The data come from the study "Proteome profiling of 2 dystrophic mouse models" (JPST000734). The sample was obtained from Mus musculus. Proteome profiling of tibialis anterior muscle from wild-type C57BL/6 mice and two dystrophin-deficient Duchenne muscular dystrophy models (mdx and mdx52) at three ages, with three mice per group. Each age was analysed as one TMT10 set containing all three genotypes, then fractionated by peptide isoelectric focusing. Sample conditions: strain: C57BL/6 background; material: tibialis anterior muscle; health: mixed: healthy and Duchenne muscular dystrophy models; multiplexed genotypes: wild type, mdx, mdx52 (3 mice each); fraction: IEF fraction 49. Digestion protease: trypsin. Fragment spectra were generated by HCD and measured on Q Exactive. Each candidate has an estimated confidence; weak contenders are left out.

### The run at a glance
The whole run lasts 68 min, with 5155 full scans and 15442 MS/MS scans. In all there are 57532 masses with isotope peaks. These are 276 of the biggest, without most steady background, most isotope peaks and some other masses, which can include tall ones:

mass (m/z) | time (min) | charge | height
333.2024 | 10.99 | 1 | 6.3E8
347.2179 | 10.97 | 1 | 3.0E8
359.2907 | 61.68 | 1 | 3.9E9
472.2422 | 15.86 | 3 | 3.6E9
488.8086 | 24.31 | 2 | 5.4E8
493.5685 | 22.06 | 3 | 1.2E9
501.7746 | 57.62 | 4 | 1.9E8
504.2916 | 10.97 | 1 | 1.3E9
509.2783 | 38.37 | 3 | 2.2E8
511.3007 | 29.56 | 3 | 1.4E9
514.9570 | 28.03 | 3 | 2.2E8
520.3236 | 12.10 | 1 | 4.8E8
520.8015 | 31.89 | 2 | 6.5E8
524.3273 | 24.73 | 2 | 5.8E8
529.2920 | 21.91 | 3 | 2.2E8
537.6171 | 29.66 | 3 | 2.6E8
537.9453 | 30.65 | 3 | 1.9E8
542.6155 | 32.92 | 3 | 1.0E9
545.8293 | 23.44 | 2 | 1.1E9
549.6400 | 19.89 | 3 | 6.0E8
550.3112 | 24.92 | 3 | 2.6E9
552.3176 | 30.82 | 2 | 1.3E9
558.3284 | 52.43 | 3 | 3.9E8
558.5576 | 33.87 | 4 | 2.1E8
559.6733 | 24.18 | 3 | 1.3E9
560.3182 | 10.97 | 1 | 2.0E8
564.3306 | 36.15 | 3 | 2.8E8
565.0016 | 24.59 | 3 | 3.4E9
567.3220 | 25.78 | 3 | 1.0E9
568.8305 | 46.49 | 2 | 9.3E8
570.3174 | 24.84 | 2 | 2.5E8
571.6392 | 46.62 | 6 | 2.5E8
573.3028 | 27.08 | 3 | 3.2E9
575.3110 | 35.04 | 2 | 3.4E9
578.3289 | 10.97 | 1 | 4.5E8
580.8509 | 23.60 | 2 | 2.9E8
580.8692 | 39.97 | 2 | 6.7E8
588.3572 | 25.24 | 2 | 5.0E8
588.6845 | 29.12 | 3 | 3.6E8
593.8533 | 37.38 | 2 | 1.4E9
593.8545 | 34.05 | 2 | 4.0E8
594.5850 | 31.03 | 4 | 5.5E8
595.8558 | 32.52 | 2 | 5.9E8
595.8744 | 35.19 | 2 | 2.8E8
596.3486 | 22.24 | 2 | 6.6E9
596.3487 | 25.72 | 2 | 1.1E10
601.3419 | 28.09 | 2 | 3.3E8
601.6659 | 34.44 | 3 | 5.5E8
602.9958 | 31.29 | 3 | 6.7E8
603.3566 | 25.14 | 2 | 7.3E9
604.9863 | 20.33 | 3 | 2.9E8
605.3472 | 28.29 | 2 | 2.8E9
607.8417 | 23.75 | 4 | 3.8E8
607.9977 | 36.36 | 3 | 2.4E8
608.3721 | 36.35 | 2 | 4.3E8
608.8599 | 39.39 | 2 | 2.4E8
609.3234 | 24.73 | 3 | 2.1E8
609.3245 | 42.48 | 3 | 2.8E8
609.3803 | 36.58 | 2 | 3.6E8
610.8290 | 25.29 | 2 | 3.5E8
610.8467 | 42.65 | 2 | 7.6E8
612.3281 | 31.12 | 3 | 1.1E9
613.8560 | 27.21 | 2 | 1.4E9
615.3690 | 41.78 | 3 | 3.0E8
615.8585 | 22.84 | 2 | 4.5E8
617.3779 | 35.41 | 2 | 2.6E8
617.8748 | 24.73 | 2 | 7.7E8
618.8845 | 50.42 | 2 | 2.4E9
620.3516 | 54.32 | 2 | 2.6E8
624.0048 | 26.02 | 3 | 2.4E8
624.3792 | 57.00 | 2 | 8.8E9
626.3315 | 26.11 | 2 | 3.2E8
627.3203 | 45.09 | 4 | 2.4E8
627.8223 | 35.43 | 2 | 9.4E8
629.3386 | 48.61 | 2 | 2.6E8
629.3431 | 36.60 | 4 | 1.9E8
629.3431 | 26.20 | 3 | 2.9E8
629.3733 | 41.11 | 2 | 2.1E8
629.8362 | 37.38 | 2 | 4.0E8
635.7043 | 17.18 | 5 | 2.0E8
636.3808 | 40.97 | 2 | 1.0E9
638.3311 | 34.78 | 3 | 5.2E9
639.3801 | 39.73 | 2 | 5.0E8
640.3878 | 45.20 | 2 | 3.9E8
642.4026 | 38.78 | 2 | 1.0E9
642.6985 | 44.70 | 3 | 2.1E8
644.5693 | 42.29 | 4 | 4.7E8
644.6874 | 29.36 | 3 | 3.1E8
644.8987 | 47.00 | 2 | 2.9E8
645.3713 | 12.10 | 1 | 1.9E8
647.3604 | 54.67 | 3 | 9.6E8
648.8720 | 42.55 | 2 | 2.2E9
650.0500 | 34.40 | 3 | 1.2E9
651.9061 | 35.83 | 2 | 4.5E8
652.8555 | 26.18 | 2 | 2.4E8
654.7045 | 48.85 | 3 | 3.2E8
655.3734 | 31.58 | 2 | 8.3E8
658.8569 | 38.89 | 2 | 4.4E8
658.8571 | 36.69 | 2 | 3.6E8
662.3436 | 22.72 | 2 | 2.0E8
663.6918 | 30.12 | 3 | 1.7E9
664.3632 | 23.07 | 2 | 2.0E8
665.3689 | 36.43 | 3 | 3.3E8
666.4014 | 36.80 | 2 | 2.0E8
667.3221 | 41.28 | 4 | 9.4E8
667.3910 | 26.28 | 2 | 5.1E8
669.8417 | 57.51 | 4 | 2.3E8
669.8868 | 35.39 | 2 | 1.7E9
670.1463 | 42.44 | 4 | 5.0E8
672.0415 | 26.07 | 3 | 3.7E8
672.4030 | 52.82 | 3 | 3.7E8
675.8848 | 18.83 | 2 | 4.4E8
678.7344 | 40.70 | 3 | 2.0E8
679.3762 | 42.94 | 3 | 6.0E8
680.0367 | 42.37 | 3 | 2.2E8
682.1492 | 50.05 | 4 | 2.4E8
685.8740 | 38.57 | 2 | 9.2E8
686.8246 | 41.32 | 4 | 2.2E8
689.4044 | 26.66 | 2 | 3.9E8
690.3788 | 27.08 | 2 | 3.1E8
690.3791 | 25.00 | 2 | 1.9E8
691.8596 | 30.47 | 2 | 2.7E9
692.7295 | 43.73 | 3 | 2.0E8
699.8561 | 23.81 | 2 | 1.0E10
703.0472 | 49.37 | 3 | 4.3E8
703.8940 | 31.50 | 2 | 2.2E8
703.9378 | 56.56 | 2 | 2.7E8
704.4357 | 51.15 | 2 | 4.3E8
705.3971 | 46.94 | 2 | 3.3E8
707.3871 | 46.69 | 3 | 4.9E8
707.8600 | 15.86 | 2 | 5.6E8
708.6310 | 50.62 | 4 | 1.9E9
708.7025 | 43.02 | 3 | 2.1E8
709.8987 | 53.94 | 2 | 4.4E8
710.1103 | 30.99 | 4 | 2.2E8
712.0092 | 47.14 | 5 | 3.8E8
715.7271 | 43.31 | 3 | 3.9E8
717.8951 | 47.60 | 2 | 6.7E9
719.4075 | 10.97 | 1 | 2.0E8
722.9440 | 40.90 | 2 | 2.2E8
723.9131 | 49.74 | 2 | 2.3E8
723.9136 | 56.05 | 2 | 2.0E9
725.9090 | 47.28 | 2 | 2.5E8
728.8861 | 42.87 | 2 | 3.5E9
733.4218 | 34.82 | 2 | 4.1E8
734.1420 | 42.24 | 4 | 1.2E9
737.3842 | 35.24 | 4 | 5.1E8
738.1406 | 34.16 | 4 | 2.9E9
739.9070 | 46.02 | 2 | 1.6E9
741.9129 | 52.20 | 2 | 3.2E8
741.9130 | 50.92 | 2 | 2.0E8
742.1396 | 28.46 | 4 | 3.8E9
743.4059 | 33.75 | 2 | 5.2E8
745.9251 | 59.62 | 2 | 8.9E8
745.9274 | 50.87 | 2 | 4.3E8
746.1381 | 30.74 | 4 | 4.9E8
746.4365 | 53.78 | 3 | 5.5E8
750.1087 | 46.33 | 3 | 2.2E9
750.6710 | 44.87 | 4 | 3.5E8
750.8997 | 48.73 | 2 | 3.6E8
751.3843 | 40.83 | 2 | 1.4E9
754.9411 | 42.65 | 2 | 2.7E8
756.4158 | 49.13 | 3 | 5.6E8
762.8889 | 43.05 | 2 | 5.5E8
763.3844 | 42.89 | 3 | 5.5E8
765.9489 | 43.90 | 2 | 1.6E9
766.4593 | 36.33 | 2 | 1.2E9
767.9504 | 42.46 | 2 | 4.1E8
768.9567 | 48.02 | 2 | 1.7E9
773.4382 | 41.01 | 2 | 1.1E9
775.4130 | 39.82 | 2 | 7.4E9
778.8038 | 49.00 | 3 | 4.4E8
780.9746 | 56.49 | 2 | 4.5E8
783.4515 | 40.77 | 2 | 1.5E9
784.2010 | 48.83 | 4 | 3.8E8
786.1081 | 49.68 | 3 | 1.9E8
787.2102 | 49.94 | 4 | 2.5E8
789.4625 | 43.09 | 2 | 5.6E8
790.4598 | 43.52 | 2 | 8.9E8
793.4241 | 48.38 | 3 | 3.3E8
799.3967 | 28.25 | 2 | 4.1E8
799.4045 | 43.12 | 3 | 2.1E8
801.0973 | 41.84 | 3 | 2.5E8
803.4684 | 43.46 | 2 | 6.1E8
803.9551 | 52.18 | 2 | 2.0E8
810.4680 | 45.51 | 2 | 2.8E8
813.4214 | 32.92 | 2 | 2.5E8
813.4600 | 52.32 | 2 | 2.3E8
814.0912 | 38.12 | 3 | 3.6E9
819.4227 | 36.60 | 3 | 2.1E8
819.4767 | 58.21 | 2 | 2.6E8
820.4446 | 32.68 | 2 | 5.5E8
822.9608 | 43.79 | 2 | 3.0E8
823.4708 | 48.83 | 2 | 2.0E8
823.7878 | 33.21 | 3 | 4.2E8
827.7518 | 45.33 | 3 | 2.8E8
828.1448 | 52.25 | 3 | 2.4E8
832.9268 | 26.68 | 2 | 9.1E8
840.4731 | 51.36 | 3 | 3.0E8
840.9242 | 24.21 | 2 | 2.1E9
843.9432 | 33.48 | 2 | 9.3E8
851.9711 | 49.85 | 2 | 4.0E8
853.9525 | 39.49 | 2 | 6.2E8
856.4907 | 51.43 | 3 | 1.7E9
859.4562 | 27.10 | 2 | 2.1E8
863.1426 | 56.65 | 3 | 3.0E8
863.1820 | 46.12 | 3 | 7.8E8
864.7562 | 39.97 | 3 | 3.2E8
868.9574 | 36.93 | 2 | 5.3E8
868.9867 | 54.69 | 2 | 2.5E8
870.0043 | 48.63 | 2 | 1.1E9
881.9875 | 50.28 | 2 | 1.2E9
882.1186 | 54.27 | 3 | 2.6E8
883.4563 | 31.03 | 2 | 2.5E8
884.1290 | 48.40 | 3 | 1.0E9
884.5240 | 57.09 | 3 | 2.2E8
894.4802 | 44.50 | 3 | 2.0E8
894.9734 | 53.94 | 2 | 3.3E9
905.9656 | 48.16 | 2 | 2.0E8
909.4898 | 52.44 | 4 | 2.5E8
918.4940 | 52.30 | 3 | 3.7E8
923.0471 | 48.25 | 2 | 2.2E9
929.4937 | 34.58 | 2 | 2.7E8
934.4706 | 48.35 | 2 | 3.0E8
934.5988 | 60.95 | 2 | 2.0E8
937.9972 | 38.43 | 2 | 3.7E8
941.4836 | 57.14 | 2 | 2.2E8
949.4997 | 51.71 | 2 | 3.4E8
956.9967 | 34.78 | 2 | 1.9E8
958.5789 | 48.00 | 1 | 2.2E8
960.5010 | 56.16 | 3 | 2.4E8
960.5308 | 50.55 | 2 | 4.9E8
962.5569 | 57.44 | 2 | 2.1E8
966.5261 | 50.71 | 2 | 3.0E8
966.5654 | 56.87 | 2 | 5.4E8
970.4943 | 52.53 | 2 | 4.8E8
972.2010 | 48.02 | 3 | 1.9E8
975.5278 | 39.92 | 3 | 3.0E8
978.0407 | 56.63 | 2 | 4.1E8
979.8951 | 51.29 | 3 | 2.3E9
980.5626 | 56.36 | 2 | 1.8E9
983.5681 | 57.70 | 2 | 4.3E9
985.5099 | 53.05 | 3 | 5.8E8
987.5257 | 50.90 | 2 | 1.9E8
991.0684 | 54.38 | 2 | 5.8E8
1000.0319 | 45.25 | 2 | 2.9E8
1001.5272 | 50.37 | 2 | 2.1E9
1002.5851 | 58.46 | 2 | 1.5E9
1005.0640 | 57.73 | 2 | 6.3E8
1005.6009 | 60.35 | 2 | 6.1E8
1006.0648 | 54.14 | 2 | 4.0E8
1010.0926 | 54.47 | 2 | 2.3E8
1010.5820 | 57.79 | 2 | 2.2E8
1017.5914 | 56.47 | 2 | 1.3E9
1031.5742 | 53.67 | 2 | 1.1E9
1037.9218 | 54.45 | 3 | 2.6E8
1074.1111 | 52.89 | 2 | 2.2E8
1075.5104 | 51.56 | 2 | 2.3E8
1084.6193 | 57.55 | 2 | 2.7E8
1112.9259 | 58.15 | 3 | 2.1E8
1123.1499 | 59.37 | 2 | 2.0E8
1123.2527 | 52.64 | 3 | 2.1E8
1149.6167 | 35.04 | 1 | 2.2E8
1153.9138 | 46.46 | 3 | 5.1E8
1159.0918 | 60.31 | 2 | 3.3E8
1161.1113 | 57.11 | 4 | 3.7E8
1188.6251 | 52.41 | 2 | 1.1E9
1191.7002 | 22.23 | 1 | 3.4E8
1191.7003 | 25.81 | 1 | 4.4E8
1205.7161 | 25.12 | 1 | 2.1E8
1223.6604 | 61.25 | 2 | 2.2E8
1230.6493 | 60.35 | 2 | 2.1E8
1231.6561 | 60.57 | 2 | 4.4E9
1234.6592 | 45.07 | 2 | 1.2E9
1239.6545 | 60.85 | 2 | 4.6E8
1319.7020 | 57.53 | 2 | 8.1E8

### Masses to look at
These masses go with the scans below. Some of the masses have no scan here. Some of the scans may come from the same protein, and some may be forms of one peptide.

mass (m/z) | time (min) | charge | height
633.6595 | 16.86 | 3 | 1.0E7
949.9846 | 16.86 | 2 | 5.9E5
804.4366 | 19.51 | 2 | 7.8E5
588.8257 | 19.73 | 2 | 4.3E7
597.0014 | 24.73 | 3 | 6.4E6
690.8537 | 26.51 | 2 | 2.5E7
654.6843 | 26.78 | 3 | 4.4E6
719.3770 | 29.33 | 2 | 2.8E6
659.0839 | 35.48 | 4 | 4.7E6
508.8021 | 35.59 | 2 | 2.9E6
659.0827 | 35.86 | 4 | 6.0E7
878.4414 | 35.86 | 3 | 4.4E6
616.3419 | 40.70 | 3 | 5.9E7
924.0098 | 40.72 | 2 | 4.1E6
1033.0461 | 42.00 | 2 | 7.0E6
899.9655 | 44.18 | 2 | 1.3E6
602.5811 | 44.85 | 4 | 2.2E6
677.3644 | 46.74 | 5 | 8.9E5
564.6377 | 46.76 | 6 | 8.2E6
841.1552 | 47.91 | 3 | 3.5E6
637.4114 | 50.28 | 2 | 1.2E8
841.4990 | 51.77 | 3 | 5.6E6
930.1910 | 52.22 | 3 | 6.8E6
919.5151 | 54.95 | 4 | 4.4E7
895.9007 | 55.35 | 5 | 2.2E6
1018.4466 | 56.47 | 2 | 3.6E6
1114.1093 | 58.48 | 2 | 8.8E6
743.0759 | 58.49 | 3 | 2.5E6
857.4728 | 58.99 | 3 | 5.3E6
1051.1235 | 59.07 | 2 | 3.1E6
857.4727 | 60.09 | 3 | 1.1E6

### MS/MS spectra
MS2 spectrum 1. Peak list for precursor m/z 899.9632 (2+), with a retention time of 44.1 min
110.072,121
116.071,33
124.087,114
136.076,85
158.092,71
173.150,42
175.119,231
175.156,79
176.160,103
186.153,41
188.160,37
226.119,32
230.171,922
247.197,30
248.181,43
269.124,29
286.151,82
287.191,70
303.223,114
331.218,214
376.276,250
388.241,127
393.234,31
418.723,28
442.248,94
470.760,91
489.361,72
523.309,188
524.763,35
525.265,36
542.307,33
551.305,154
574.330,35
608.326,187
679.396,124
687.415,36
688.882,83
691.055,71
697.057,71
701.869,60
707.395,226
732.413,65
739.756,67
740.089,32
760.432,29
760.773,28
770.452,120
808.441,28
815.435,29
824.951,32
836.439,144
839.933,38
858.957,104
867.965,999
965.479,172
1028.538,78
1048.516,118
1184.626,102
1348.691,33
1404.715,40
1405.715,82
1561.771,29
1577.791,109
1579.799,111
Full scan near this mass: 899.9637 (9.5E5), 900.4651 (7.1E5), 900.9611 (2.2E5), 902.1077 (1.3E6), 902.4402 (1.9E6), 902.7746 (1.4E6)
Interpreted peaks:
- 136.076: imm Y
- 158.092: y1-NH3
- 175.119: y1
- 230.171: intact tag
- 286.151: y2-NH3
- 303.223: a1
- 331.218: b1
- 388.241: b2
- 523.309: a3
- 551.305: b3
- 574.330: y5
- 608.326: b4
- 679.396: a5
- 687.415: y6
- 707.395: b5
- 770.452: y7-CH4SO
- 808.441: a6
- 836.439: b6
- 867.965: prec-CH4SO++
- 965.479: b7
- 1028.538: y9-CH4SO
- 1048.516: b8-CH4SO
- 1184.626: y11-CH4SO
- 1404.715: y13-CH4SO
Leading candidate: [TMT6plex]-TGYGVEEM[Oxidation]ISALQR - firm

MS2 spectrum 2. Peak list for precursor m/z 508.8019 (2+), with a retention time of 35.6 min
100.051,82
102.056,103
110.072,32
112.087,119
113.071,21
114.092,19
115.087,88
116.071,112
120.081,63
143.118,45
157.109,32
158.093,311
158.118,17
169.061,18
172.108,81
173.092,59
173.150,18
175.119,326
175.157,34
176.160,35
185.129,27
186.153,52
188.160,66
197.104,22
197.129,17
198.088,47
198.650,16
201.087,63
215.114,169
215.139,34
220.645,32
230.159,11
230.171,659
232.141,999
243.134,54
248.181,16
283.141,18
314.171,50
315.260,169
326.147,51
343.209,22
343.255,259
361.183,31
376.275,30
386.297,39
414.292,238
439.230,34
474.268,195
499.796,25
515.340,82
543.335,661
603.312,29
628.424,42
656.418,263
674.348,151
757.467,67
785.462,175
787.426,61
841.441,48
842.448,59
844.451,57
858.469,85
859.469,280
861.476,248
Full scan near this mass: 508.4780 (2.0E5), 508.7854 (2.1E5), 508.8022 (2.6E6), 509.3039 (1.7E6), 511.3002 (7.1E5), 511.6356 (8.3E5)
Interpreted peaks:
- 102.056: imm E
- 112.087: imm R-NH3
- 157.109: y1-H2O
- 158.093: y1-NH3
- 173.092: internal-AE-CO
- 175.119: y1
- 201.087: internal-AE
- 215.114: y2-NH3
- 215.139: internal-EL-CO
- 230.171: intact tag
- 232.141: y2
- 243.134: internal-EL
- 314.171: internal-AEL
- 315.260: a1
- 343.255: b1
- 361.183: y3
- 386.297: a2
- 414.292: b2
- 474.268: y4
- 499.796: prec-H2O++
- 515.340: a3
- 543.335: b3
- 603.312: y5
- 628.424: a4
- 656.418: b4
- 674.348: y6
- 757.467: a5
- 785.462: b5
Leading candidate: [TMT6plex]-LAELEGR - firm

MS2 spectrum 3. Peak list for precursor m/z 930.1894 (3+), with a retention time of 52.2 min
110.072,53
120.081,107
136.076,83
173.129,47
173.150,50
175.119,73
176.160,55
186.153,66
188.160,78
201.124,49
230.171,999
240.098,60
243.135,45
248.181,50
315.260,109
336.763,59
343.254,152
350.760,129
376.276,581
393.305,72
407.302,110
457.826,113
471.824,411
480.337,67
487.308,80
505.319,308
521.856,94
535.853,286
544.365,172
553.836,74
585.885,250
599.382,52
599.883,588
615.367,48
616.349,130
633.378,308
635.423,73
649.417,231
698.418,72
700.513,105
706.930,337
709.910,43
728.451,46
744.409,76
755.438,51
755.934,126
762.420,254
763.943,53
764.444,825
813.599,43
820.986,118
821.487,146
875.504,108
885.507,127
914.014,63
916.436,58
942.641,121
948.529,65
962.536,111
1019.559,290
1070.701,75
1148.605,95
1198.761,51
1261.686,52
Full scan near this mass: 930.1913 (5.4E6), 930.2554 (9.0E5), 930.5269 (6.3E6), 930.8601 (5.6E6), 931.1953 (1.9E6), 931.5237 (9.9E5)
Interpreted peaks:
- 173.129: internal-SL-CO
- 201.124: internal-SL
- 230.171: intact tag
- 243.135: internal-LE
- 315.260: a1
- 343.254: b1
- 350.760: b2++
- 376.276: y1
- 407.302: b3++
- 471.824: b4++
- 487.308: y2-H2O
- 505.319: y2
- 535.853: b5++
- 599.883: b6++
- 615.367: y3-H2O
- 616.349: y3-NH3
- 633.378: y3
- 649.417: b7++
- 698.418: b8-NH3++
- 700.513: b2
- 706.930: b8++
- 728.451: internal-K[TMT6plex]LEQ
- 744.409: y4-H2O
- 755.438: b9-H2O++
- 755.934: b9-NH3++
- 762.420: y4
- 764.444: b9++
- 813.599: b3
- 820.986: b10++
- 821.487: b10++ M+1
- 875.504: y5
- 885.507: b11++
- 914.014: b12++
- 942.641: b4
- 948.529: b13-H2O++
- 962.536: y6
- 1019.559: y7
- 1070.701: b5
- 1148.605: y8
- 1198.761: b6
- 1261.686: y9
Leading candidate: [TMT6plex]-IK[TMT6plex]LEQQVDDLEGSLEQEK[TMT6plex] - firm

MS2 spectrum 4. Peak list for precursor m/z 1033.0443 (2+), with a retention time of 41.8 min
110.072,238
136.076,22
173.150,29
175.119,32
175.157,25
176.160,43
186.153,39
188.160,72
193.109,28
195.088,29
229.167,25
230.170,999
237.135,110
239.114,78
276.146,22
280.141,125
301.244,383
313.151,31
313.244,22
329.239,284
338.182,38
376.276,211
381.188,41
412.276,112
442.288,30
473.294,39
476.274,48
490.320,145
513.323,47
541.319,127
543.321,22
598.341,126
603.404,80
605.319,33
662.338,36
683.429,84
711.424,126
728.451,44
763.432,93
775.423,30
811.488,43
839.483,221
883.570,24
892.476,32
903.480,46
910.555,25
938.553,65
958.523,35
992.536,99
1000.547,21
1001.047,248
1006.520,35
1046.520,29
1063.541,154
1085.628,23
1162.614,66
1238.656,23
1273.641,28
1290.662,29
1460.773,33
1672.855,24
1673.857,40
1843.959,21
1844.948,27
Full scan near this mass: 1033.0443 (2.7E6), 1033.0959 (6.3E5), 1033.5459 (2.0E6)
Interpreted peaks:
- 230.170: intact tag
- 301.244: a1
- 329.239: b1
- 376.276: y1
- 412.276: b2-CH4SO
- 473.294: y2-NH3
- 476.274: b2
- 490.320: y2
- 541.319: b3-CH4SO
- 598.341: b4-CH4SO
- 603.404: y3
- 605.319: b3
- 662.338: b4
- 711.424: b5-CH4SO
- 763.432: y4
- 775.423: b5
- 839.483: b6-CH4SO
- 892.476: y5
- 903.480: b6
- 938.553: b7-CH4SO
- 1001.047: prec-CH4SO++
- 1006.520: y6
- 1046.520: y7-NH3
- 1063.541: y7
- 1162.614: y8
- 1238.656: b10-CH4SO
- 1273.641: y9-NH3
- 1290.662: y9
- 1460.773: y11
- 1672.855: y13-CH4SO
- 1673.857: y13-CH4SO M+1
Leading candidate: [TMT6plex]-VM[Oxidation]EGLQVGNEC[Carbamidomethyl]LNK[TMT6plex] - firm

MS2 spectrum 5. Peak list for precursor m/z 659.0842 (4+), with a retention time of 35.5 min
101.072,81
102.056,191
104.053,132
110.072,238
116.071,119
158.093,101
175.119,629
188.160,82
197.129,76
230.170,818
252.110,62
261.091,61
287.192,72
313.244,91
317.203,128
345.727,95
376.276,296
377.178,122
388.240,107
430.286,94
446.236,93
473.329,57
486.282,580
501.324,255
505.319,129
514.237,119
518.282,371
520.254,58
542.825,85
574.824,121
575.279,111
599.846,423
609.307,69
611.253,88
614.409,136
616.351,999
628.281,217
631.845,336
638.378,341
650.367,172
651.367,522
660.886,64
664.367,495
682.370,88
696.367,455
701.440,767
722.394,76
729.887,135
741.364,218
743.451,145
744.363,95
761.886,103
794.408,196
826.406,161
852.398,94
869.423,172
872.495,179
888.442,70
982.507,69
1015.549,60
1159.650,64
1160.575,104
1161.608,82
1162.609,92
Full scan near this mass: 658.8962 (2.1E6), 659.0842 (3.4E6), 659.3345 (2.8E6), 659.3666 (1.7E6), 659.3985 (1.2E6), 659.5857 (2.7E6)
Interpreted peaks:
- 101.072: imm Q
- 102.056: imm E
- 104.053: imm M
- 110.072: imm H
- 158.093: y1-NH3
- 175.119: y1
- 230.170: intact tag
- 377.178: y3
- 514.237: y4
- 518.282: b5++
- 574.824: b6++
- 611.253: y5-NH3
- 628.281: y5
- 631.845: b7++
- 696.367: b8++
- 741.364: y6
- 761.886: b9++
- 826.406: b10++
- 852.398: y7-NH3
- 869.423: y7
- 982.507: y8
Leading candidate: [TMT6plex]-K[TMT6plex]M[Oxidation]EGDLNEMEIQLNHSN[Deamidated]R - firm

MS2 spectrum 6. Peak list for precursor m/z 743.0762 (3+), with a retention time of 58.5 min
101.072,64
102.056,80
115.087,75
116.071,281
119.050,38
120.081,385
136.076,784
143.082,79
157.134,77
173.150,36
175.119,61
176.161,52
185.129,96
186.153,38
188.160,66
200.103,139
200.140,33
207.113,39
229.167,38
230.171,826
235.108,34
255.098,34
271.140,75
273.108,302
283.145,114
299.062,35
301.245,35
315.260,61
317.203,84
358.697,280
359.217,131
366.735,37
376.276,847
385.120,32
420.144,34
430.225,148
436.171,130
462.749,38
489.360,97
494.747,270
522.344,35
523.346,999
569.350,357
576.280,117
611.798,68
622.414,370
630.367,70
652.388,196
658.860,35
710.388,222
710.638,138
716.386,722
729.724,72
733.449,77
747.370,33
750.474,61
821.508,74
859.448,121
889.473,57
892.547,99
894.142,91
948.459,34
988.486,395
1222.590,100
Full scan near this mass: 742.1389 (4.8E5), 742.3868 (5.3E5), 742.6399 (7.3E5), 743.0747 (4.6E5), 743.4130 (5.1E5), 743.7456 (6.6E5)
Interpreted peaks:
- 101.072: imm Q
- 102.056: imm E
- 115.087: internal-AA-CO
- 120.081: imm F
- 136.076: imm Y
- 143.082: internal-AA
- 157.134: internal-AI-CO
- 185.129: internal-AI
- 200.103: internal-AQ
- 207.113: internal-YA-CO
- 230.171: intact tag
- 235.108: internal-YA
- 255.098: internal-E[Methyl]E-H2O
- 271.140: internal-AAQ
- 273.108: internal-E[Methyl]E
- 359.217: b1
- 376.276: y1
- 420.144: internal-M[Oxidation]E[Methyl]E
- 436.171: internal-E[Methyl]EY
- 523.346: y2
- 569.350: b3
- 622.414: y3
- 652.388: b4-CH4SO
- 716.386: b4
- 733.449: y4-NH3
- 750.474: y4
- 821.508: y5
- 859.448: b5
- 892.547: y6
- 988.486: b6
- 1222.590: b8
Leading candidate: [TMT6plex]-EPLM[Oxidation]E[Methyl]EYAIAAQVFK[TMT6plex] - good

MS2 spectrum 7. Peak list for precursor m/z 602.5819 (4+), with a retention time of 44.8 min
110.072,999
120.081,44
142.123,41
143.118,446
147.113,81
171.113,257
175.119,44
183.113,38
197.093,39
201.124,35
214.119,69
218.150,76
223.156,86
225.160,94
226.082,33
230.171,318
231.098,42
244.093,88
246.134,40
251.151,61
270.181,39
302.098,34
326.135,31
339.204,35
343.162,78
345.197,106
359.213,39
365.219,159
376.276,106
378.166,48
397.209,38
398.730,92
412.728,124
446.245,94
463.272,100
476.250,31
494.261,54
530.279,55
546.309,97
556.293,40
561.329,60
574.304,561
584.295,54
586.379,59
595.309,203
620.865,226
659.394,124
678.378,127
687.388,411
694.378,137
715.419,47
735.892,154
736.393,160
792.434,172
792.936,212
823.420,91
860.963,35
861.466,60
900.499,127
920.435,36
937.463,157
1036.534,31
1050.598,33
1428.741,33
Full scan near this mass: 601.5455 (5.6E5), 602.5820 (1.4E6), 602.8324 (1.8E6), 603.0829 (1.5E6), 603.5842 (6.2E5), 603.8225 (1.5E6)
Interpreted peaks:
- 110.072: imm H
- 223.156: internal-LH-CO
- 230.171: intact tag
- 251.151: internal-LH
- 302.098: internal-DDA
- 345.197: b1
- 376.276: y1
- 412.728: b5++
- 446.245: b2
- 546.309: a3
- 556.293: b3-H2O
- 574.304: b3
- 584.295: b8++
- 586.379: y3
- 620.865: y9++
- 659.394: a4
- 678.378: y10++
- 687.388: b4
- 715.419: y4
- 735.892: y11++
- 736.393: y11++ M+1
- 792.434: y12++
- 792.936: y12++ M+1
- 860.963: y13++
- 861.466: y13++ M+1
- 900.499: y6
Leading candidate: [TMT6plex]-DTQLHLDDALRGQED[Dehydrated]LK[TMT6plex] - good

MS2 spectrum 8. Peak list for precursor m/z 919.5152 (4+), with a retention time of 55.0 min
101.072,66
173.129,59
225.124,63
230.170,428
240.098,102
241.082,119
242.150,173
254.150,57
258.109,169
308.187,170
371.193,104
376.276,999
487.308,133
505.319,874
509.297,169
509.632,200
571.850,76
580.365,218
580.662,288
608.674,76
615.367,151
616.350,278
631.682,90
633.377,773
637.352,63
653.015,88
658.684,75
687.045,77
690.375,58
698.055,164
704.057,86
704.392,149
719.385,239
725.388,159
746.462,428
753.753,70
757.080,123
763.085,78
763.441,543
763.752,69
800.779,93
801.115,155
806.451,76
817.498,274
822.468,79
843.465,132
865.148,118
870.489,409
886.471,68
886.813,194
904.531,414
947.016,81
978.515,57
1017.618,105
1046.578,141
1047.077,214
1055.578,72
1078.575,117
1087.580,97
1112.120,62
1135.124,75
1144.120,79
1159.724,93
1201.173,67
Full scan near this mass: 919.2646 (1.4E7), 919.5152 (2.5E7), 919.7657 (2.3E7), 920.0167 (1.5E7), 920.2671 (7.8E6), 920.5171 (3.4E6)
Interpreted peaks:
- 101.072: imm Q
- 230.170: intact tag
- 240.098: internal-QE-H2O
- 242.150: internal-LQ
- 258.109: internal-QE
- 308.187: y3-H2O++
- 371.193: internal-LQE
- 376.276: y1
- 487.308: y2-H2O
- 505.319: y2
- 509.297: b10+++
- 509.632: b10+++ M+1
- 571.850: b6-NH3++
- 580.365: b6++
- 580.662: b12+++
- 615.367: y3-H2O
- 616.350: y3-NH3
- 633.377: y3
- 658.684: b14+++
- 725.388: b16+++
- 746.462: y4
- 763.085: b17+++
- 763.441: b10++
- 800.779: b18+++
- 801.115: b18+++ M+1
- 817.498: y5
- 843.465: b19+++
- 870.489: b12++
- 886.471: b20+++
- 886.813: b20+++ M+1
- 904.531: y6
- 978.515: b14-H2O++
- 1017.618: y7
- 1078.575: b16-H2O++
- 1087.580: b16++
- 1135.124: b17-H2O++
- 1144.120: b17++
- 1159.724: b6
Leading candidate: [TMT6plex]-RLESSK[TMT6plex]PPGDVDM[Oxidation]SLSLLQEISALQEK[TMT6plex] isolated at M+1 - firm

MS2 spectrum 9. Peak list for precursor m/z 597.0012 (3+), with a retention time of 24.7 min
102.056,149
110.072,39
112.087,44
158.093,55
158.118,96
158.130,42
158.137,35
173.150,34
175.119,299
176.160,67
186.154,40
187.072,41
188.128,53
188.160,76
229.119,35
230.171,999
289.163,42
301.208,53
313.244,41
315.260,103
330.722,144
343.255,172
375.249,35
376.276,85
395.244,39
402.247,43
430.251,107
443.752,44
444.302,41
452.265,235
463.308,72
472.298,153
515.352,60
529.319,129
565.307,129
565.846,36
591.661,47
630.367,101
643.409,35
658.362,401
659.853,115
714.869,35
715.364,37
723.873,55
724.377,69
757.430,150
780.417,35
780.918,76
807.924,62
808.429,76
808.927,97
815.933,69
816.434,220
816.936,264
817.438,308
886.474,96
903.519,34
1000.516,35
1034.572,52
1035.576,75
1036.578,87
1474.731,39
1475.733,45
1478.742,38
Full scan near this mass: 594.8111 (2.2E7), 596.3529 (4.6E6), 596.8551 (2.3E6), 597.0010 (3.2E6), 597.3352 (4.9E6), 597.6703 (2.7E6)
Interpreted peaks:
- 102.056: imm E
- 112.087: imm R-NH3
- 158.093: y1-NH3
- 175.119: y1
- 230.171: intact tag
- 315.260: a1
- 330.722: y3++
- 343.255: b1
- 395.244: y4++
- 443.752: y5-NH3++
- 444.302: a2
- 452.265: y5++
- 472.298: b2
- 515.352: y2-NH3
- 529.319: b3
- 630.367: a4
- 643.409: y3-NH3
- 658.362: b4
- 714.869: y10-H2O++
- 715.364: y10-NH3++
- 723.873: y10++
- 724.377: y10++ M+1
- 757.430: b5
- 886.474: b6
- 903.519: y5
- 1000.516: b7
Leading candidate: [TMT6plex]-LEGEVENEQK[TMT6plex]R - firm

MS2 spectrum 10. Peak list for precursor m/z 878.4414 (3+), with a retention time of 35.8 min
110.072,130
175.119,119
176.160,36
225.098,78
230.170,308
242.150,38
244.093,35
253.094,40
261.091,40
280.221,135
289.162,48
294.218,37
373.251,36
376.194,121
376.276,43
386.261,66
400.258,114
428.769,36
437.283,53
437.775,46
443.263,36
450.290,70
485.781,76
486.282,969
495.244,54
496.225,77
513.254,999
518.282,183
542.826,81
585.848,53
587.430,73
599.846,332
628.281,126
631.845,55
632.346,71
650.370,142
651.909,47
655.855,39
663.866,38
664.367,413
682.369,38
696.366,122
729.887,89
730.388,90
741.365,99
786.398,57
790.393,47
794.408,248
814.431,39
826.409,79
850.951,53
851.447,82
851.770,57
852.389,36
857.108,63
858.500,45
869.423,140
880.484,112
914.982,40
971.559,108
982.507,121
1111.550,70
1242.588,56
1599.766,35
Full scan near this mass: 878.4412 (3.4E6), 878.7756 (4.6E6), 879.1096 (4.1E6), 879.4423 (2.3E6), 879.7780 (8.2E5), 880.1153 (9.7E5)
The same neutral mass as scan 5, in a different charge state and at about the same time. A modification may sit on another residue here, which would move the fragments between the two sites. Shared peaks include that scan's b7++, b8++, b10++, y1, y5, y6, y7 and y8.
Interpreted peaks:
- 110.072: imm H
- 175.119: y1
- 230.170: intact tag
- 289.162: y2
- 294.218: b1++
- 376.194: y3
- 495.244: y4-H2O
- 496.225: y4-NH3
- 513.254: y4
- 518.282: b5++
- 587.430: b1
- 628.281: y5
- 631.845: b7++
- 632.346: b7++ M+1
- 696.366: b8++
- 741.365: y6
- 826.409: b10++
- 852.389: y7-NH3
- 857.108: prec-CH4SO+++
- 869.423: y7
- 971.559: b5-CH4SO
- 982.507: y8
- 1111.550: y9
- 1242.588: y10
Leading candidate: [TMT6plex]-K[TMT6plex]M[Oxidation]EGDLNEMEIQLN[Deamidated]HSNR - firm

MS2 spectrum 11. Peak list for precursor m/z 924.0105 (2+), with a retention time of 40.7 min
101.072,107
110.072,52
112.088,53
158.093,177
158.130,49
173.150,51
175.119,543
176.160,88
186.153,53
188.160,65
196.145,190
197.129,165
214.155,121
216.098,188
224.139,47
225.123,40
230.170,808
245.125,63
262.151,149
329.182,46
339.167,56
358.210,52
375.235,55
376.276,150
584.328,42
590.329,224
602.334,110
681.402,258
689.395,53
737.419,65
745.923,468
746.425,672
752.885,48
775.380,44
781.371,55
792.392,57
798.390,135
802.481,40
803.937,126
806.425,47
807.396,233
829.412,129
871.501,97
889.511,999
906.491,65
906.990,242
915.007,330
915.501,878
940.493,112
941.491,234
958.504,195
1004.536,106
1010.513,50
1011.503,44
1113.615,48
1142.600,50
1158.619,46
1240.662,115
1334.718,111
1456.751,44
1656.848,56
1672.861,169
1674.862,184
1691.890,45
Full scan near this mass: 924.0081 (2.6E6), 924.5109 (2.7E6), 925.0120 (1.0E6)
Interpreted peaks:
- 101.072: a1
- 112.088: imm R-NH3
- 158.093: y1-NH3
- 175.119: y1
- 214.155: a2
- 216.098: internal-SQ
- 224.139: b2-H2O
- 225.123: b2-NH3
- 230.170: intact tag
- 245.125: y2-NH3
- 262.151: y2
- 329.182: a3
- 339.167: b3-H2O
- 358.210: y3-NH3
- 375.235: y3
- 584.328: internal-DEK[TMT6plex]-H2O
- 590.329: y5
- 602.334: internal-DEK[TMT6plex]
- 681.402: y10++
- 689.395: y6
- 745.923: y11++
- 746.425: y11++ M+1
- 802.481: y7
- 871.501: y8-H2O
- 889.511: y8
- 915.007: prec-H2O++
- 915.501: prec-NH3++
- 940.493: b6-H2O
- 958.504: b6
- 1004.536: y9
- 1158.619: b8
- 1240.662: b9-NH3
Leading candidate: QLDEK[TMT6plex]DSLVSQLSR - firm

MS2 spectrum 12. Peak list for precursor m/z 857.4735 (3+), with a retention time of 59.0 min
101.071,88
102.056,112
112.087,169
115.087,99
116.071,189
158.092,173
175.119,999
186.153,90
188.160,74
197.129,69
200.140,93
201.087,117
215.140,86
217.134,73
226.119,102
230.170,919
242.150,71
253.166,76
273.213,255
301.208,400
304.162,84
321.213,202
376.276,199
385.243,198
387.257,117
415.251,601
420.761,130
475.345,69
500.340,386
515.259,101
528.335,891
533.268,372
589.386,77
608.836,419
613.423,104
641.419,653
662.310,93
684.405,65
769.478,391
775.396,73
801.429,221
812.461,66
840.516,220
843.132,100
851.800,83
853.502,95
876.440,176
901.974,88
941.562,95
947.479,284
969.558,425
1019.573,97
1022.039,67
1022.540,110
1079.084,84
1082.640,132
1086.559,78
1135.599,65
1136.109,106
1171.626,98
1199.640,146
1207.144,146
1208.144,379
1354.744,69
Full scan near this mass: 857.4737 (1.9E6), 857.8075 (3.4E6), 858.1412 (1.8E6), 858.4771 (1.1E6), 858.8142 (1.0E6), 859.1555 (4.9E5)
Interpreted peaks:
- 101.071: imm Q
- 102.056: imm E
- 112.087: imm R-NH3
- 158.092: y1-NH3
- 175.119: y1
- 197.129: internal-TL-H2O
- 201.087: internal-AE
- 215.140: internal-TL
- 230.170: intact tag
- 242.150: internal-LQ
- 273.213: a1
- 301.208: b1
- 304.162: y2
- 387.257: a2
- 415.251: b2
- 500.340: a3
- 515.259: y4-H2O
- 528.335: b3
- 533.268: y4
- 608.836: y10++
- 613.423: a4
- 641.419: b4
- 662.310: y5
- 769.478: b5
- 775.396: y6
- 801.429: y13++
- 812.461: b12++
- 840.516: b6
- 851.800: prec-NH3+++
- 876.440: y7
- 941.562: a7
- 947.479: y8
- 969.558: b7
- 1019.573: b16++
- 1022.039: y17++
- 1022.540: y17++ M+1
- 1082.640: b8
- 1086.559: y9-NH3
- 1135.599: y19++
- 1136.109: y19++ M+1
- 1199.640: y10-NH3
- 1354.744: b10
Leading candidate: [TMT6plex]-ANLLQAEIE[Methyl]ELRATLEQTER - tentative or [TMT6plex]-ANLLQAEIEE[Methyl]LRATLEQTER - tentative
Positional isomers that this scan does not fully resolve.

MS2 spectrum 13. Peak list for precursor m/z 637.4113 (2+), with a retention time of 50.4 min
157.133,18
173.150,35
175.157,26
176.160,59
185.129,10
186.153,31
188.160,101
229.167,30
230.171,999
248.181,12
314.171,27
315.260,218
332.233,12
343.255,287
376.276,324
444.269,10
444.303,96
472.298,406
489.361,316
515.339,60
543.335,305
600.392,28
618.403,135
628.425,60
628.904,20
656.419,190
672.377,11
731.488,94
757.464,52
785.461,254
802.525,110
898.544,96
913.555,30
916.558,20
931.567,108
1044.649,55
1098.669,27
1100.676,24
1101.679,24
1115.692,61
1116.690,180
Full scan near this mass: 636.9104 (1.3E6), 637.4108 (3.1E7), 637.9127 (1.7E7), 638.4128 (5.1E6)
Interpreted peaks:
- 157.133: internal-AL-CO
- 185.129: internal-AL
- 230.171: intact tag
- 314.171: internal-EAL
- 315.260: a1
- 343.255: b1
- 376.276: y1
- 444.303: a2
- 472.298: b2
- 489.361: y2
- 515.339: a3
- 543.335: b3
- 600.392: y3-H2O
- 618.403: y3
- 628.425: a4
- 656.419: b4
- 731.488: y4
- 757.464: a5
- 785.461: b5
- 802.525: y5
- 898.544: b6
- 913.555: y6-H2O
- 931.567: y6
Leading candidate: [TMT6plex]-LEALELK[TMT6plex] - firm

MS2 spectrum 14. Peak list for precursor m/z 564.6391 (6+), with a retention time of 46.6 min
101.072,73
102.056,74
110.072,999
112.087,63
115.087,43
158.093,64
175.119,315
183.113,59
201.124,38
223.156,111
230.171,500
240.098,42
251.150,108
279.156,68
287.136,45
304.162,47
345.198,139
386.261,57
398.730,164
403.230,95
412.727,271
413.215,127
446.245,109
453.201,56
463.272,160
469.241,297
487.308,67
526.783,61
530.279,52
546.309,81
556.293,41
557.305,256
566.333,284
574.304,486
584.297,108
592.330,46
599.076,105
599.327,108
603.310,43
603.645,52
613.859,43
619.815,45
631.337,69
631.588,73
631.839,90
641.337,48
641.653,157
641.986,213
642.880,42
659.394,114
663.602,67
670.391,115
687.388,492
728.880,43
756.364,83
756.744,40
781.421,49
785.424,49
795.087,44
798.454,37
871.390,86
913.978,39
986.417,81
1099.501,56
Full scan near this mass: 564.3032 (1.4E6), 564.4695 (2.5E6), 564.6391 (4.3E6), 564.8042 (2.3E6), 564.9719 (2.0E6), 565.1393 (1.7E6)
Interpreted peaks:
- 101.072: imm Q
- 102.056: imm E
- 110.072: imm H
- 112.087: imm R-NH3
- 158.093: y1-NH3
- 175.119: y1
- 223.156: internal-LH-CO
- 230.171: intact tag
- 251.150: internal-LH
- 287.136: y2-NH3
- 304.162: y2
- 345.198: b1
- 403.230: y3
- 412.727: b5++
- 446.245: b2
- 487.308: internal-K[TMT6plex]E
- 526.783: b7++
- 546.309: a3
- 556.293: b3-H2O
- 574.304: b3
- 584.297: b8++
- 619.815: b9++
- 659.394: a4
- 687.388: b4
Leading candidate: [TMT6plex]-DTQLHLDDALRGQEDLK[TMT6plex]EQLAMVER isolated at M+1 - good

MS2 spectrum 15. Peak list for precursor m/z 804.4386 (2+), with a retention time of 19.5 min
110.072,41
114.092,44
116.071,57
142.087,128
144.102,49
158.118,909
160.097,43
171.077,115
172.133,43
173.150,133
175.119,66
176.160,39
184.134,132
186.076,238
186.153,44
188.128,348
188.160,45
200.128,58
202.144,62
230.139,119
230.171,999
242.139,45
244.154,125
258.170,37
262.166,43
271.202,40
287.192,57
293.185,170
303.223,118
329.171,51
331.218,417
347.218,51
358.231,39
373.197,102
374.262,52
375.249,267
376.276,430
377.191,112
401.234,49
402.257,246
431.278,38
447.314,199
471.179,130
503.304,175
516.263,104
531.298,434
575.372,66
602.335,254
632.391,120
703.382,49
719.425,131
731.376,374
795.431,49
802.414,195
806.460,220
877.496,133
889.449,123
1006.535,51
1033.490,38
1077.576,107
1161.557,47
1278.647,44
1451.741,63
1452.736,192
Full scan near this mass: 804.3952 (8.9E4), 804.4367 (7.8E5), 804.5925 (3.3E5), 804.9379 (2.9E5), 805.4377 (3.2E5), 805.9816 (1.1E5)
Interpreted peaks:
- 230.171: intact tag
- 303.223: a1
- 331.218: b1
- 374.262: a2
- 376.276: y1
- 402.257: b2
- 447.314: y2
- 503.304: a3
- 531.298: b3
- 575.372: y4
- 602.335: b4
- 632.391: y5
- 703.382: a5
- 719.425: y6
- 731.376: b5
- 795.431: prec-H2O++
- 802.414: b6
- 806.460: y7
- 877.496: y8
- 889.449: b7
- 1006.535: y9
- 1033.490: b9
- 1077.576: y10
- 1161.557: b11
Leading candidate: [TMT6plex]-TAEAEASSGGAAK[TMT6plex] - firm

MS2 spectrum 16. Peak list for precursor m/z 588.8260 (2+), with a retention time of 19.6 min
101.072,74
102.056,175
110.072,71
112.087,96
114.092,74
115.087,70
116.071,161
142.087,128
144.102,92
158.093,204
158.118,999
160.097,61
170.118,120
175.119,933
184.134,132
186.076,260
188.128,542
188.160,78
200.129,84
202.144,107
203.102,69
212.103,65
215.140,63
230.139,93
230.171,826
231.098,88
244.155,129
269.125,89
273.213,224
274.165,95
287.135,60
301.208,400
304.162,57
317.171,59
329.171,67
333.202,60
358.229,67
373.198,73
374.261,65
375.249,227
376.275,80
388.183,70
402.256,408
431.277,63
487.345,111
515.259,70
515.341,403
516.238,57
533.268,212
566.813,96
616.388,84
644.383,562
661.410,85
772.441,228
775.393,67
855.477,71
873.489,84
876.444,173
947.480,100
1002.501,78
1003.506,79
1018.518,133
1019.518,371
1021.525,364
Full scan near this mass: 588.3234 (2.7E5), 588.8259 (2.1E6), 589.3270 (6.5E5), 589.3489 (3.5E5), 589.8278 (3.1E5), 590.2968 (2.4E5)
Interpreted peaks:
- 101.072: imm Q
- 102.056: imm E
- 112.087: imm R-NH3
- 158.093: y1-NH3
- 175.119: y1
- 230.171: intact tag
- 273.213: a1
- 287.135: y2-NH3
- 301.208: b1
- 304.162: y2
- 374.261: a2
- 388.183: y3-NH3
- 402.256: b2
- 487.345: a3
- 515.259: y4-H2O
- 515.341: b3
- 516.238: y4-NH3
- 533.268: y4
- 616.388: a4
- 644.383: b4
- 772.441: b5
- 775.393: y6
- 855.477: b6-H2O
- 873.489: b6
- 876.444: y7
Leading candidate: [TMT6plex]-ATLEQTER - firm

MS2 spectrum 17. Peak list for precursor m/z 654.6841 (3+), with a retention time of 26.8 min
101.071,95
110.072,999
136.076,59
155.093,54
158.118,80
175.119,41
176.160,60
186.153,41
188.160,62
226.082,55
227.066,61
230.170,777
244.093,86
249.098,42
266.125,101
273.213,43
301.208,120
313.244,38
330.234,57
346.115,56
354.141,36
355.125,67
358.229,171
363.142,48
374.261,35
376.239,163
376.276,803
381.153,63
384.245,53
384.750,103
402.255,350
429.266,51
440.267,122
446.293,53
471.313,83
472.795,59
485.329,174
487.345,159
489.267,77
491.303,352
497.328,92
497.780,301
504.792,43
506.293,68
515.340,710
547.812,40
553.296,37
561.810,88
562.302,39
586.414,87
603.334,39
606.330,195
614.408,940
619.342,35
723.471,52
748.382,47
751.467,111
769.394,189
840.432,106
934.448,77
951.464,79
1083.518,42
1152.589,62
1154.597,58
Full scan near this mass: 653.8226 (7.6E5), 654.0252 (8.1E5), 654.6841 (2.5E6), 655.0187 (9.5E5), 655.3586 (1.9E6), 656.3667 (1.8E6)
Interpreted peaks:
- 101.071: imm Q
- 110.072: imm H
- 136.076: imm Y
- 230.170: intact tag
- 244.093: internal-QD
- 266.125: internal-HQ
- 273.213: a1
- 301.208: b1
- 374.261: a2
- 376.239: b5++
- 376.276: y1
- 381.153: internal-HQD
- 384.245: b2-H2O
- 402.255: b2
- 440.267: b6++
- 487.345: a3
- 489.267: b7-NH3++
- 491.303: y2
- 497.328: b3-H2O
- 497.780: b7++
- 515.340: b3
- 553.296: b8-NH3++
- 561.810: b8++
- 586.414: a4
- 606.330: y3
- 614.408: b4
- 723.471: a5
- 751.467: b5
- 769.394: y4
- 840.432: y5
- 951.464: y6-NH3
- 1083.518: y7
Leading candidate: [TMT6plex]-ATIVHQDQAYDDK[TMT6plex] - firm

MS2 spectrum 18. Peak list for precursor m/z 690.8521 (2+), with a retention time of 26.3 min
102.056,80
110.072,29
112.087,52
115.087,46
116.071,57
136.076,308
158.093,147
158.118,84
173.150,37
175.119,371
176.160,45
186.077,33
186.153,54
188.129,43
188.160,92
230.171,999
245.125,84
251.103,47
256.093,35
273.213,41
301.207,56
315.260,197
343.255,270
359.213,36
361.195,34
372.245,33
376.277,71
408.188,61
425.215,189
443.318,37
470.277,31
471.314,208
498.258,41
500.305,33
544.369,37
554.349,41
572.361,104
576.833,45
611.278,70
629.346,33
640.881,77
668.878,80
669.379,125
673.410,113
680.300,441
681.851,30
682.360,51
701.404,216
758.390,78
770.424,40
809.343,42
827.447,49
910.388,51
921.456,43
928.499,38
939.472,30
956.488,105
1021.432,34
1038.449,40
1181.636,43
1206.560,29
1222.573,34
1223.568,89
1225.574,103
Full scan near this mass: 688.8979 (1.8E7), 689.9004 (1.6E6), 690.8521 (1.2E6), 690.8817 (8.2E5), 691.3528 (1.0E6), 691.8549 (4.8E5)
Interpreted peaks:
- 102.056: imm E
- 112.087: imm R-NH3
- 136.076: imm Y
- 158.093: y1-NH3
- 175.119: y1
- 230.171: intact tag
- 245.125: y2-NH3
- 251.103: internal-YS
- 256.093: internal-ES[Dehydrated]G
- 315.260: a1
- 343.255: b1
- 408.188: y3-NH3
- 425.215: y3
- 443.318: a2
- 471.314: b2
- 544.369: a3
- 554.349: b3-H2O
- 572.361: b3
- 611.278: y5
- 673.410: a4
- 680.300: y6
- 681.851: prec-H2O++
- 701.404: b4
- 770.424: b5
- 809.343: y7
- 827.447: b6
- 910.388: y8
- 928.499: a7
- 956.488: b7
- 1021.432: y9-NH3
- 1038.449: y9
Leading candidate: [TMT6plex]-LQTES[Dehydrated]GEYSR - good

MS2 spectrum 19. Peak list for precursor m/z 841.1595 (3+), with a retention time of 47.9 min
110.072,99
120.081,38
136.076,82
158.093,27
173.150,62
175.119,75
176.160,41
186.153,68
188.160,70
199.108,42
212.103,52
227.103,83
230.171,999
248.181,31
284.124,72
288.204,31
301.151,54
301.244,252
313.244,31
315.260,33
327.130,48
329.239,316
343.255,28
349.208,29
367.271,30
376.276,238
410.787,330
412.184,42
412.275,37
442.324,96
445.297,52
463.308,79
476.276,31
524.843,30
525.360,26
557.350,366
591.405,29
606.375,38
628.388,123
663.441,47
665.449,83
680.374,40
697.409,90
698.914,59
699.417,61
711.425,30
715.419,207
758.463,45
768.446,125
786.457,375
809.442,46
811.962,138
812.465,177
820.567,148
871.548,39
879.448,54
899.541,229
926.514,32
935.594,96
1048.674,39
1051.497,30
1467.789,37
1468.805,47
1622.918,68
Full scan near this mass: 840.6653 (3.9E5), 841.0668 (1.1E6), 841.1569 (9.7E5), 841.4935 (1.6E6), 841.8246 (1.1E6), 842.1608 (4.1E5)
Interpreted peaks:
- 136.076: imm Y
- 199.108: internal-PE-CO
- 227.103: internal-PE
- 230.171: intact tag
- 284.124: internal-PEG
- 301.244: a1
- 329.239: b1
- 367.271: y2++
- 376.276: y1
- 410.787: y3++
- 412.184: internal-PEGQ
- 442.324: b2
- 445.297: internal-SK[TMT6plex]
- 524.843: y5++
- 557.350: b3
- 606.375: y6++
- 628.388: b4
- 697.409: b5-H2O
- 698.914: y8++
- 699.417: y8++ M+1
- 715.419: b5
- 758.463: a6
- 768.446: b6-H2O
- 786.457: b6
- 811.962: y10++
- 812.465: y10++ M+1
- 820.567: y3
- 871.548: a7
- 899.541: b7
- 935.594: y4
- 1048.674: y5
- 1622.918: y10
Leading candidate: [TMT6plex]-VLN[Deamidated]ASAIPEGQYIDSK[TMT6plex]K[TMT6plex] - firm

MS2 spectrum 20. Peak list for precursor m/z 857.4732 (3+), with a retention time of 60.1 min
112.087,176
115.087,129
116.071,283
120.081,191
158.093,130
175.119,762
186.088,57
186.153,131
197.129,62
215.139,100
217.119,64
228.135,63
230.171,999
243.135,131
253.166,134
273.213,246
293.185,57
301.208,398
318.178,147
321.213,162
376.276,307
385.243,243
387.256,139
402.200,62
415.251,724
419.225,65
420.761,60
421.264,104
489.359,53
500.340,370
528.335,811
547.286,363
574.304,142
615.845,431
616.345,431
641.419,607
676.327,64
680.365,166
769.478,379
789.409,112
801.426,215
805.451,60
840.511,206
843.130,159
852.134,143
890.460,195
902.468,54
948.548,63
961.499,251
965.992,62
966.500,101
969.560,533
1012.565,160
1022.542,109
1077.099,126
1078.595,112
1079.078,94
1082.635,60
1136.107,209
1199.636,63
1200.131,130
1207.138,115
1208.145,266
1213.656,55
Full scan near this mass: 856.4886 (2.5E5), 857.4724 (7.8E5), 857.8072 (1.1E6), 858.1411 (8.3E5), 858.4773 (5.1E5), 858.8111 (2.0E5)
Interpreted peaks:
- 112.087: imm R-NH3
- 158.093: y1-NH3
- 175.119: y1
- 197.129: internal-TL-H2O
- 215.139: internal-TL
- 228.135: internal-NL
- 230.171: intact tag
- 243.135: internal-EI
- 273.213: a1
- 301.208: b1
- 318.178: y2
- 387.256: a2
- 402.200: y3-NH3
- 415.251: b2
- 419.225: y3
- 500.340: a3
- 528.335: b3
- 547.286: y4
- 615.845: y10++
- 616.345: y10++ M+1
- 641.419: b4
- 676.327: y5
- 680.365: y11++
- 769.478: b5
- 789.409: y6
- 801.426: y13++
- 840.511: b6
- 890.460: y7
- 961.499: y8
- 969.560: b7
- 1012.565: b16++
- 1082.635: b8
- 1213.656: y10-NH3
Leading candidate: [TMT6plex]-ANLLQAEIEELRATLEQTE[Methyl]R - good

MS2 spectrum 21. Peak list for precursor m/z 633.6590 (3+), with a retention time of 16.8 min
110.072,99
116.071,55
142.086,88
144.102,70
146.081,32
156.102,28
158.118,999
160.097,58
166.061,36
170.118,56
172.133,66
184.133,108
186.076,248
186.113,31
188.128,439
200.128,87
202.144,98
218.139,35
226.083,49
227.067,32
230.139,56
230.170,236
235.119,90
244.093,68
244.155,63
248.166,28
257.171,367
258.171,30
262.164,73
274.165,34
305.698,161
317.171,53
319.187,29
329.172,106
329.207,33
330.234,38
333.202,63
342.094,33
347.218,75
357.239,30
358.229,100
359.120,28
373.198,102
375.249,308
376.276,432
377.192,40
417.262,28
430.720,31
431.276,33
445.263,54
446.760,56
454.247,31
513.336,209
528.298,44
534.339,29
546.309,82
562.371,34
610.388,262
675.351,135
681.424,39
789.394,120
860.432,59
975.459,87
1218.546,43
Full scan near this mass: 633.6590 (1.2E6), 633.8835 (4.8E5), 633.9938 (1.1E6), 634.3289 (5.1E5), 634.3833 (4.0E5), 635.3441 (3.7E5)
Interpreted peaks:
- 110.072: imm H
- 230.170: intact tag
- 257.171: y2++
- 305.698: y3++
- 330.234: a1
- 358.229: b1
- 359.120: internal-DQD
- 376.276: y1
- 417.262: a2
- 445.263: b2
- 454.247: y6-NH3++
- 513.336: y2
- 528.298: b3-H2O
- 546.309: b3
- 610.388: y3
- 675.351: b4
- 681.424: y4
- 789.394: b5
- 860.432: b6
- 975.459: b7
- 1218.546: b9
Leading candidate: [TMT6plex]-QSTENADQDAPHK[TMT6plex] - firm

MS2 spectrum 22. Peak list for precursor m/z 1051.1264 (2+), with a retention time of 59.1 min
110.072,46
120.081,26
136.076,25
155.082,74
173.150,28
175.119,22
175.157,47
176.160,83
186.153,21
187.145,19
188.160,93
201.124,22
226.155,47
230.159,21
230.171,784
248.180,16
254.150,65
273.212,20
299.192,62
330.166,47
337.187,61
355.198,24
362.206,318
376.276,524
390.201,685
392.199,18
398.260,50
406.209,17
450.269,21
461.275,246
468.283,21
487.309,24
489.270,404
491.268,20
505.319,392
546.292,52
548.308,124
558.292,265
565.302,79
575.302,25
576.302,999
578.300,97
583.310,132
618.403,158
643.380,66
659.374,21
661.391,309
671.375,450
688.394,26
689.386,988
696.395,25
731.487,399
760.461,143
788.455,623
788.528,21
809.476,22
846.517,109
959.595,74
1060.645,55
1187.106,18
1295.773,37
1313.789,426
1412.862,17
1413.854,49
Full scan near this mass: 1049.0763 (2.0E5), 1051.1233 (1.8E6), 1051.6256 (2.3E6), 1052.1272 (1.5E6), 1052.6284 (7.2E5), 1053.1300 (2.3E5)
Interpreted peaks:
- 155.082: internal-PG
- 201.124: internal-SL
- 230.171: intact tag
- 254.150: internal-VPG
- 330.166: internal-TLD
- 355.198: internal-PGVT
- 362.206: a1
- 376.276: y1
- 390.201: b1
- 461.275: a2
- 468.283: internal-PGVTL
- 487.309: y2-H2O
- 489.270: b2
- 505.319: y2
- 548.308: a3
- 558.292: b3-H2O
- 576.302: b3
- 583.310: internal-PGVTLD
- 618.403: y3
- 661.391: a4
- 671.375: b4-H2O
- 689.386: b4
- 731.487: y4
- 760.461: a5
- 788.455: b5
- 846.517: y5
- 959.595: y6
- 1060.645: y7
- 1295.773: y10-H2O
- 1313.789: y10
- 1412.862: y11
Leading candidate: [TMT6plex]-C[Carbamidomethyl]VSLVPGVTLDLIEK[TMT6plex] - firm

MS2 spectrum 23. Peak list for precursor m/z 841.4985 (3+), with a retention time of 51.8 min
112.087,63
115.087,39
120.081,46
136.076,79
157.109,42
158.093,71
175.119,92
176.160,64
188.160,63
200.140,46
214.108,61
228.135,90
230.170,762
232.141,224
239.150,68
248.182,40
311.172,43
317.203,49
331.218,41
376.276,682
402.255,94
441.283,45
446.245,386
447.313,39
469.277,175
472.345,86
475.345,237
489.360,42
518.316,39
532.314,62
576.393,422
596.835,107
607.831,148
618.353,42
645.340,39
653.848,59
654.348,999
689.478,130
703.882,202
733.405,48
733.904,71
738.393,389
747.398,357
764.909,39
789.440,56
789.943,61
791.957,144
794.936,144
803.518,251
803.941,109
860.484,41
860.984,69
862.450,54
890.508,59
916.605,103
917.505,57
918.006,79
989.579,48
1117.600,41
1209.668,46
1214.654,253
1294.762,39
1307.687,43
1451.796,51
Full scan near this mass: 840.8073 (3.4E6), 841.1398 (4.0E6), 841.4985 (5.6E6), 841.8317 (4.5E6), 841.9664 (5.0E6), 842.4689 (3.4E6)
Interpreted peaks:
- 136.076: imm Y
- 200.140: internal-IN-CO
- 228.135: internal-IN
- 230.170: intact tag
- 331.218: b1
- 376.276: y1
- 402.255: b3++
- 446.245: b2
- 475.345: y2
- 532.314: b5++
- 576.393: y3
- 596.835: b6++
- 645.340: b7-H2O++
- 654.348: b7++
- 689.478: y4
- 703.882: b8++
- 733.405: internal-DK[TMT6plex]PY
- 738.393: b9-H2O++
- 747.398: b9++
- 794.936: b10-H2O++
- 803.941: b10++
- 860.484: b11++
- 860.984: b11++ M+1
- 916.605: y6
- 917.505: b12++
- 918.006: b12++ M+1
- 1307.687: b7
Leading candidate: [TMT6plex]-TDK[TMT6plex]PYEDVSIINITVK[TMT6plex] - firm

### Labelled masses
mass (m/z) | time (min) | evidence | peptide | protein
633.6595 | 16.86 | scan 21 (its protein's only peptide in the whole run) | [TMT6plex]-QSTENADQDAPHK[TMT6plex] | Tmtc3 (rests on one peptide)
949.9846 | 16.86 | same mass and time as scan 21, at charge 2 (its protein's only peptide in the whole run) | [TMT6plex]-QSTENADQDAPHK[TMT6plex] | Tmtc3 (rests on one peptide)
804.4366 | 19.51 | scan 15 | [TMT6plex]-TAEAEASSGGAAK[TMT6plex] | Myh2
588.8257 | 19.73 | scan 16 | [TMT6plex]-ATLEQTER | Myh1 (or a close relative)
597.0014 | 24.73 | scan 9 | [TMT6plex]-LEGEVENEQK[TMT6plex]R | Myh1 (or a close relative)
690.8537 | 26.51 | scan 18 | [TMT6plex]-LQTES[Dehydrated]GEYSR | Myh1
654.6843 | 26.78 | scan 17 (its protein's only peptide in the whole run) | [TMT6plex]-ATIVHQDQAYDDK[TMT6plex] | Sema7a (rests on one peptide)
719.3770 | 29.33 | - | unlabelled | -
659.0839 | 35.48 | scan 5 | [TMT6plex]-K[TMT6plex]M[Oxidation]EGDLNEMEIQLNHSN[Deamidated]R | Myh1 (or a close relative)
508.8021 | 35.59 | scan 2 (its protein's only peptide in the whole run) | [TMT6plex]-LAELEGR | Ccdc85b (rests on one peptide)
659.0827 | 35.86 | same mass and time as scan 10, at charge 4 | [TMT6plex]-K[TMT6plex]M[Oxidation]EGDLNEMEIQLN[Deamidated]HSNR | Myh1 (or a close relative)
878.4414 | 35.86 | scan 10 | [TMT6plex]-K[TMT6plex]M[Oxidation]EGDLNEMEIQLN[Deamidated]HSNR | Myh1 (or a close relative)
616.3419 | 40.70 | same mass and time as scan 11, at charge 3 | QLDEK[TMT6plex]DSLVSQLSR | Myh1
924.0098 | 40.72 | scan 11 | QLDEK[TMT6plex]DSLVSQLSR | Myh1
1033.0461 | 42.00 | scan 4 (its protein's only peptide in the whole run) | [TMT6plex]-VM[Oxidation]EGLQVGNEC[Carbamidomethyl]LNK[TMT6plex] | Chmp6 (rests on one peptide)
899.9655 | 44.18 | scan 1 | [TMT6plex]-TGYGVEEM[Oxidation]ISALQR | Noa1
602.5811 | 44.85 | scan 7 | [TMT6plex]-DTQLHLDDALRGQED[Dehydrated]LK[TMT6plex] | Myh1 (or a close relative)
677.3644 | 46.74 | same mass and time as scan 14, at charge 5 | [TMT6plex]-DTQLHLDDALRGQEDLK[TMT6plex]EQLAMVER isolated at M+1 | Myh1 (or a close relative)
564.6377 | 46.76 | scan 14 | [TMT6plex]-DTQLHLDDALRGQEDLK[TMT6plex]EQLAMVER isolated at M+1 | Myh1 (or a close relative)
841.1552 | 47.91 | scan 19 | [TMT6plex]-VLN[Deamidated]ASAIPEGQYIDSK[TMT6plex]K[TMT6plex] | Myh2
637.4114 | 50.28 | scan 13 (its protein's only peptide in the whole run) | [TMT6plex]-LEALELK[TMT6plex] | Gsto1 (or a close relative) (rests on one peptide)
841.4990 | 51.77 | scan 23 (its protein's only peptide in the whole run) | [TMT6plex]-TDK[TMT6plex]PYEDVSIINITVK[TMT6plex] | Ppwd1 (rests on one peptide)
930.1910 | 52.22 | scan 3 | [TMT6plex]-IK[TMT6plex]LEQQVDDLEGSLEQEK[TMT6plex] | Myh1 (or a close relative)
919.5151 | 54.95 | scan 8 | [TMT6plex]-RLESSK[TMT6plex]PPGDVDM[Oxidation]SLSLLQEISALQEK[TMT6plex] isolated at M+1 | Clip1
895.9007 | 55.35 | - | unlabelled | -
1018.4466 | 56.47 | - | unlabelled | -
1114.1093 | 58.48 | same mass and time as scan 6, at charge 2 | [TMT6plex]-EPLM[Oxidation]E[Methyl]EYAIAAQVFK[TMT6plex] | Ampd1
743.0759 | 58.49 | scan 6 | [TMT6plex]-EPLM[Oxidation]E[Methyl]EYAIAAQVFK[TMT6plex] | Ampd1
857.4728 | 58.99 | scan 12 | [TMT6plex]-ANLLQAEIE[Methyl]ELRATLEQTER (site uncertain) | Myh1 (or a close relative)
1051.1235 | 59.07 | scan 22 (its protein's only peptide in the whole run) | [TMT6plex]-C[Carbamidomethyl]VSLVPGVTLDLIEK[TMT6plex] | Rptor (rests on one peptide)
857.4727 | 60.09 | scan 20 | [TMT6plex]-ANLLQAEIEELRATLEQTE[Methyl]R | Myh1 (or a close relative)

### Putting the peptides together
- Scans 3, 5, 7, 9, 10, 11, 12, 14, 16, 18 and 20: 9 peptides of Myosin-1 (Myh1, Q5SX40). These scans cover residues 1032-1049, 1287-1310, 1624-1641, 1659-1683, 1685-1704 and 1829-1839 of its 1942 residues. 7 of the peptides could also come from a close relative.
- Scans 15 and 19: 2 peptides of Myosin-2 (Myh2, G3UW82). These scans cover residues 629-641 and 731-747 of its 1942 residues.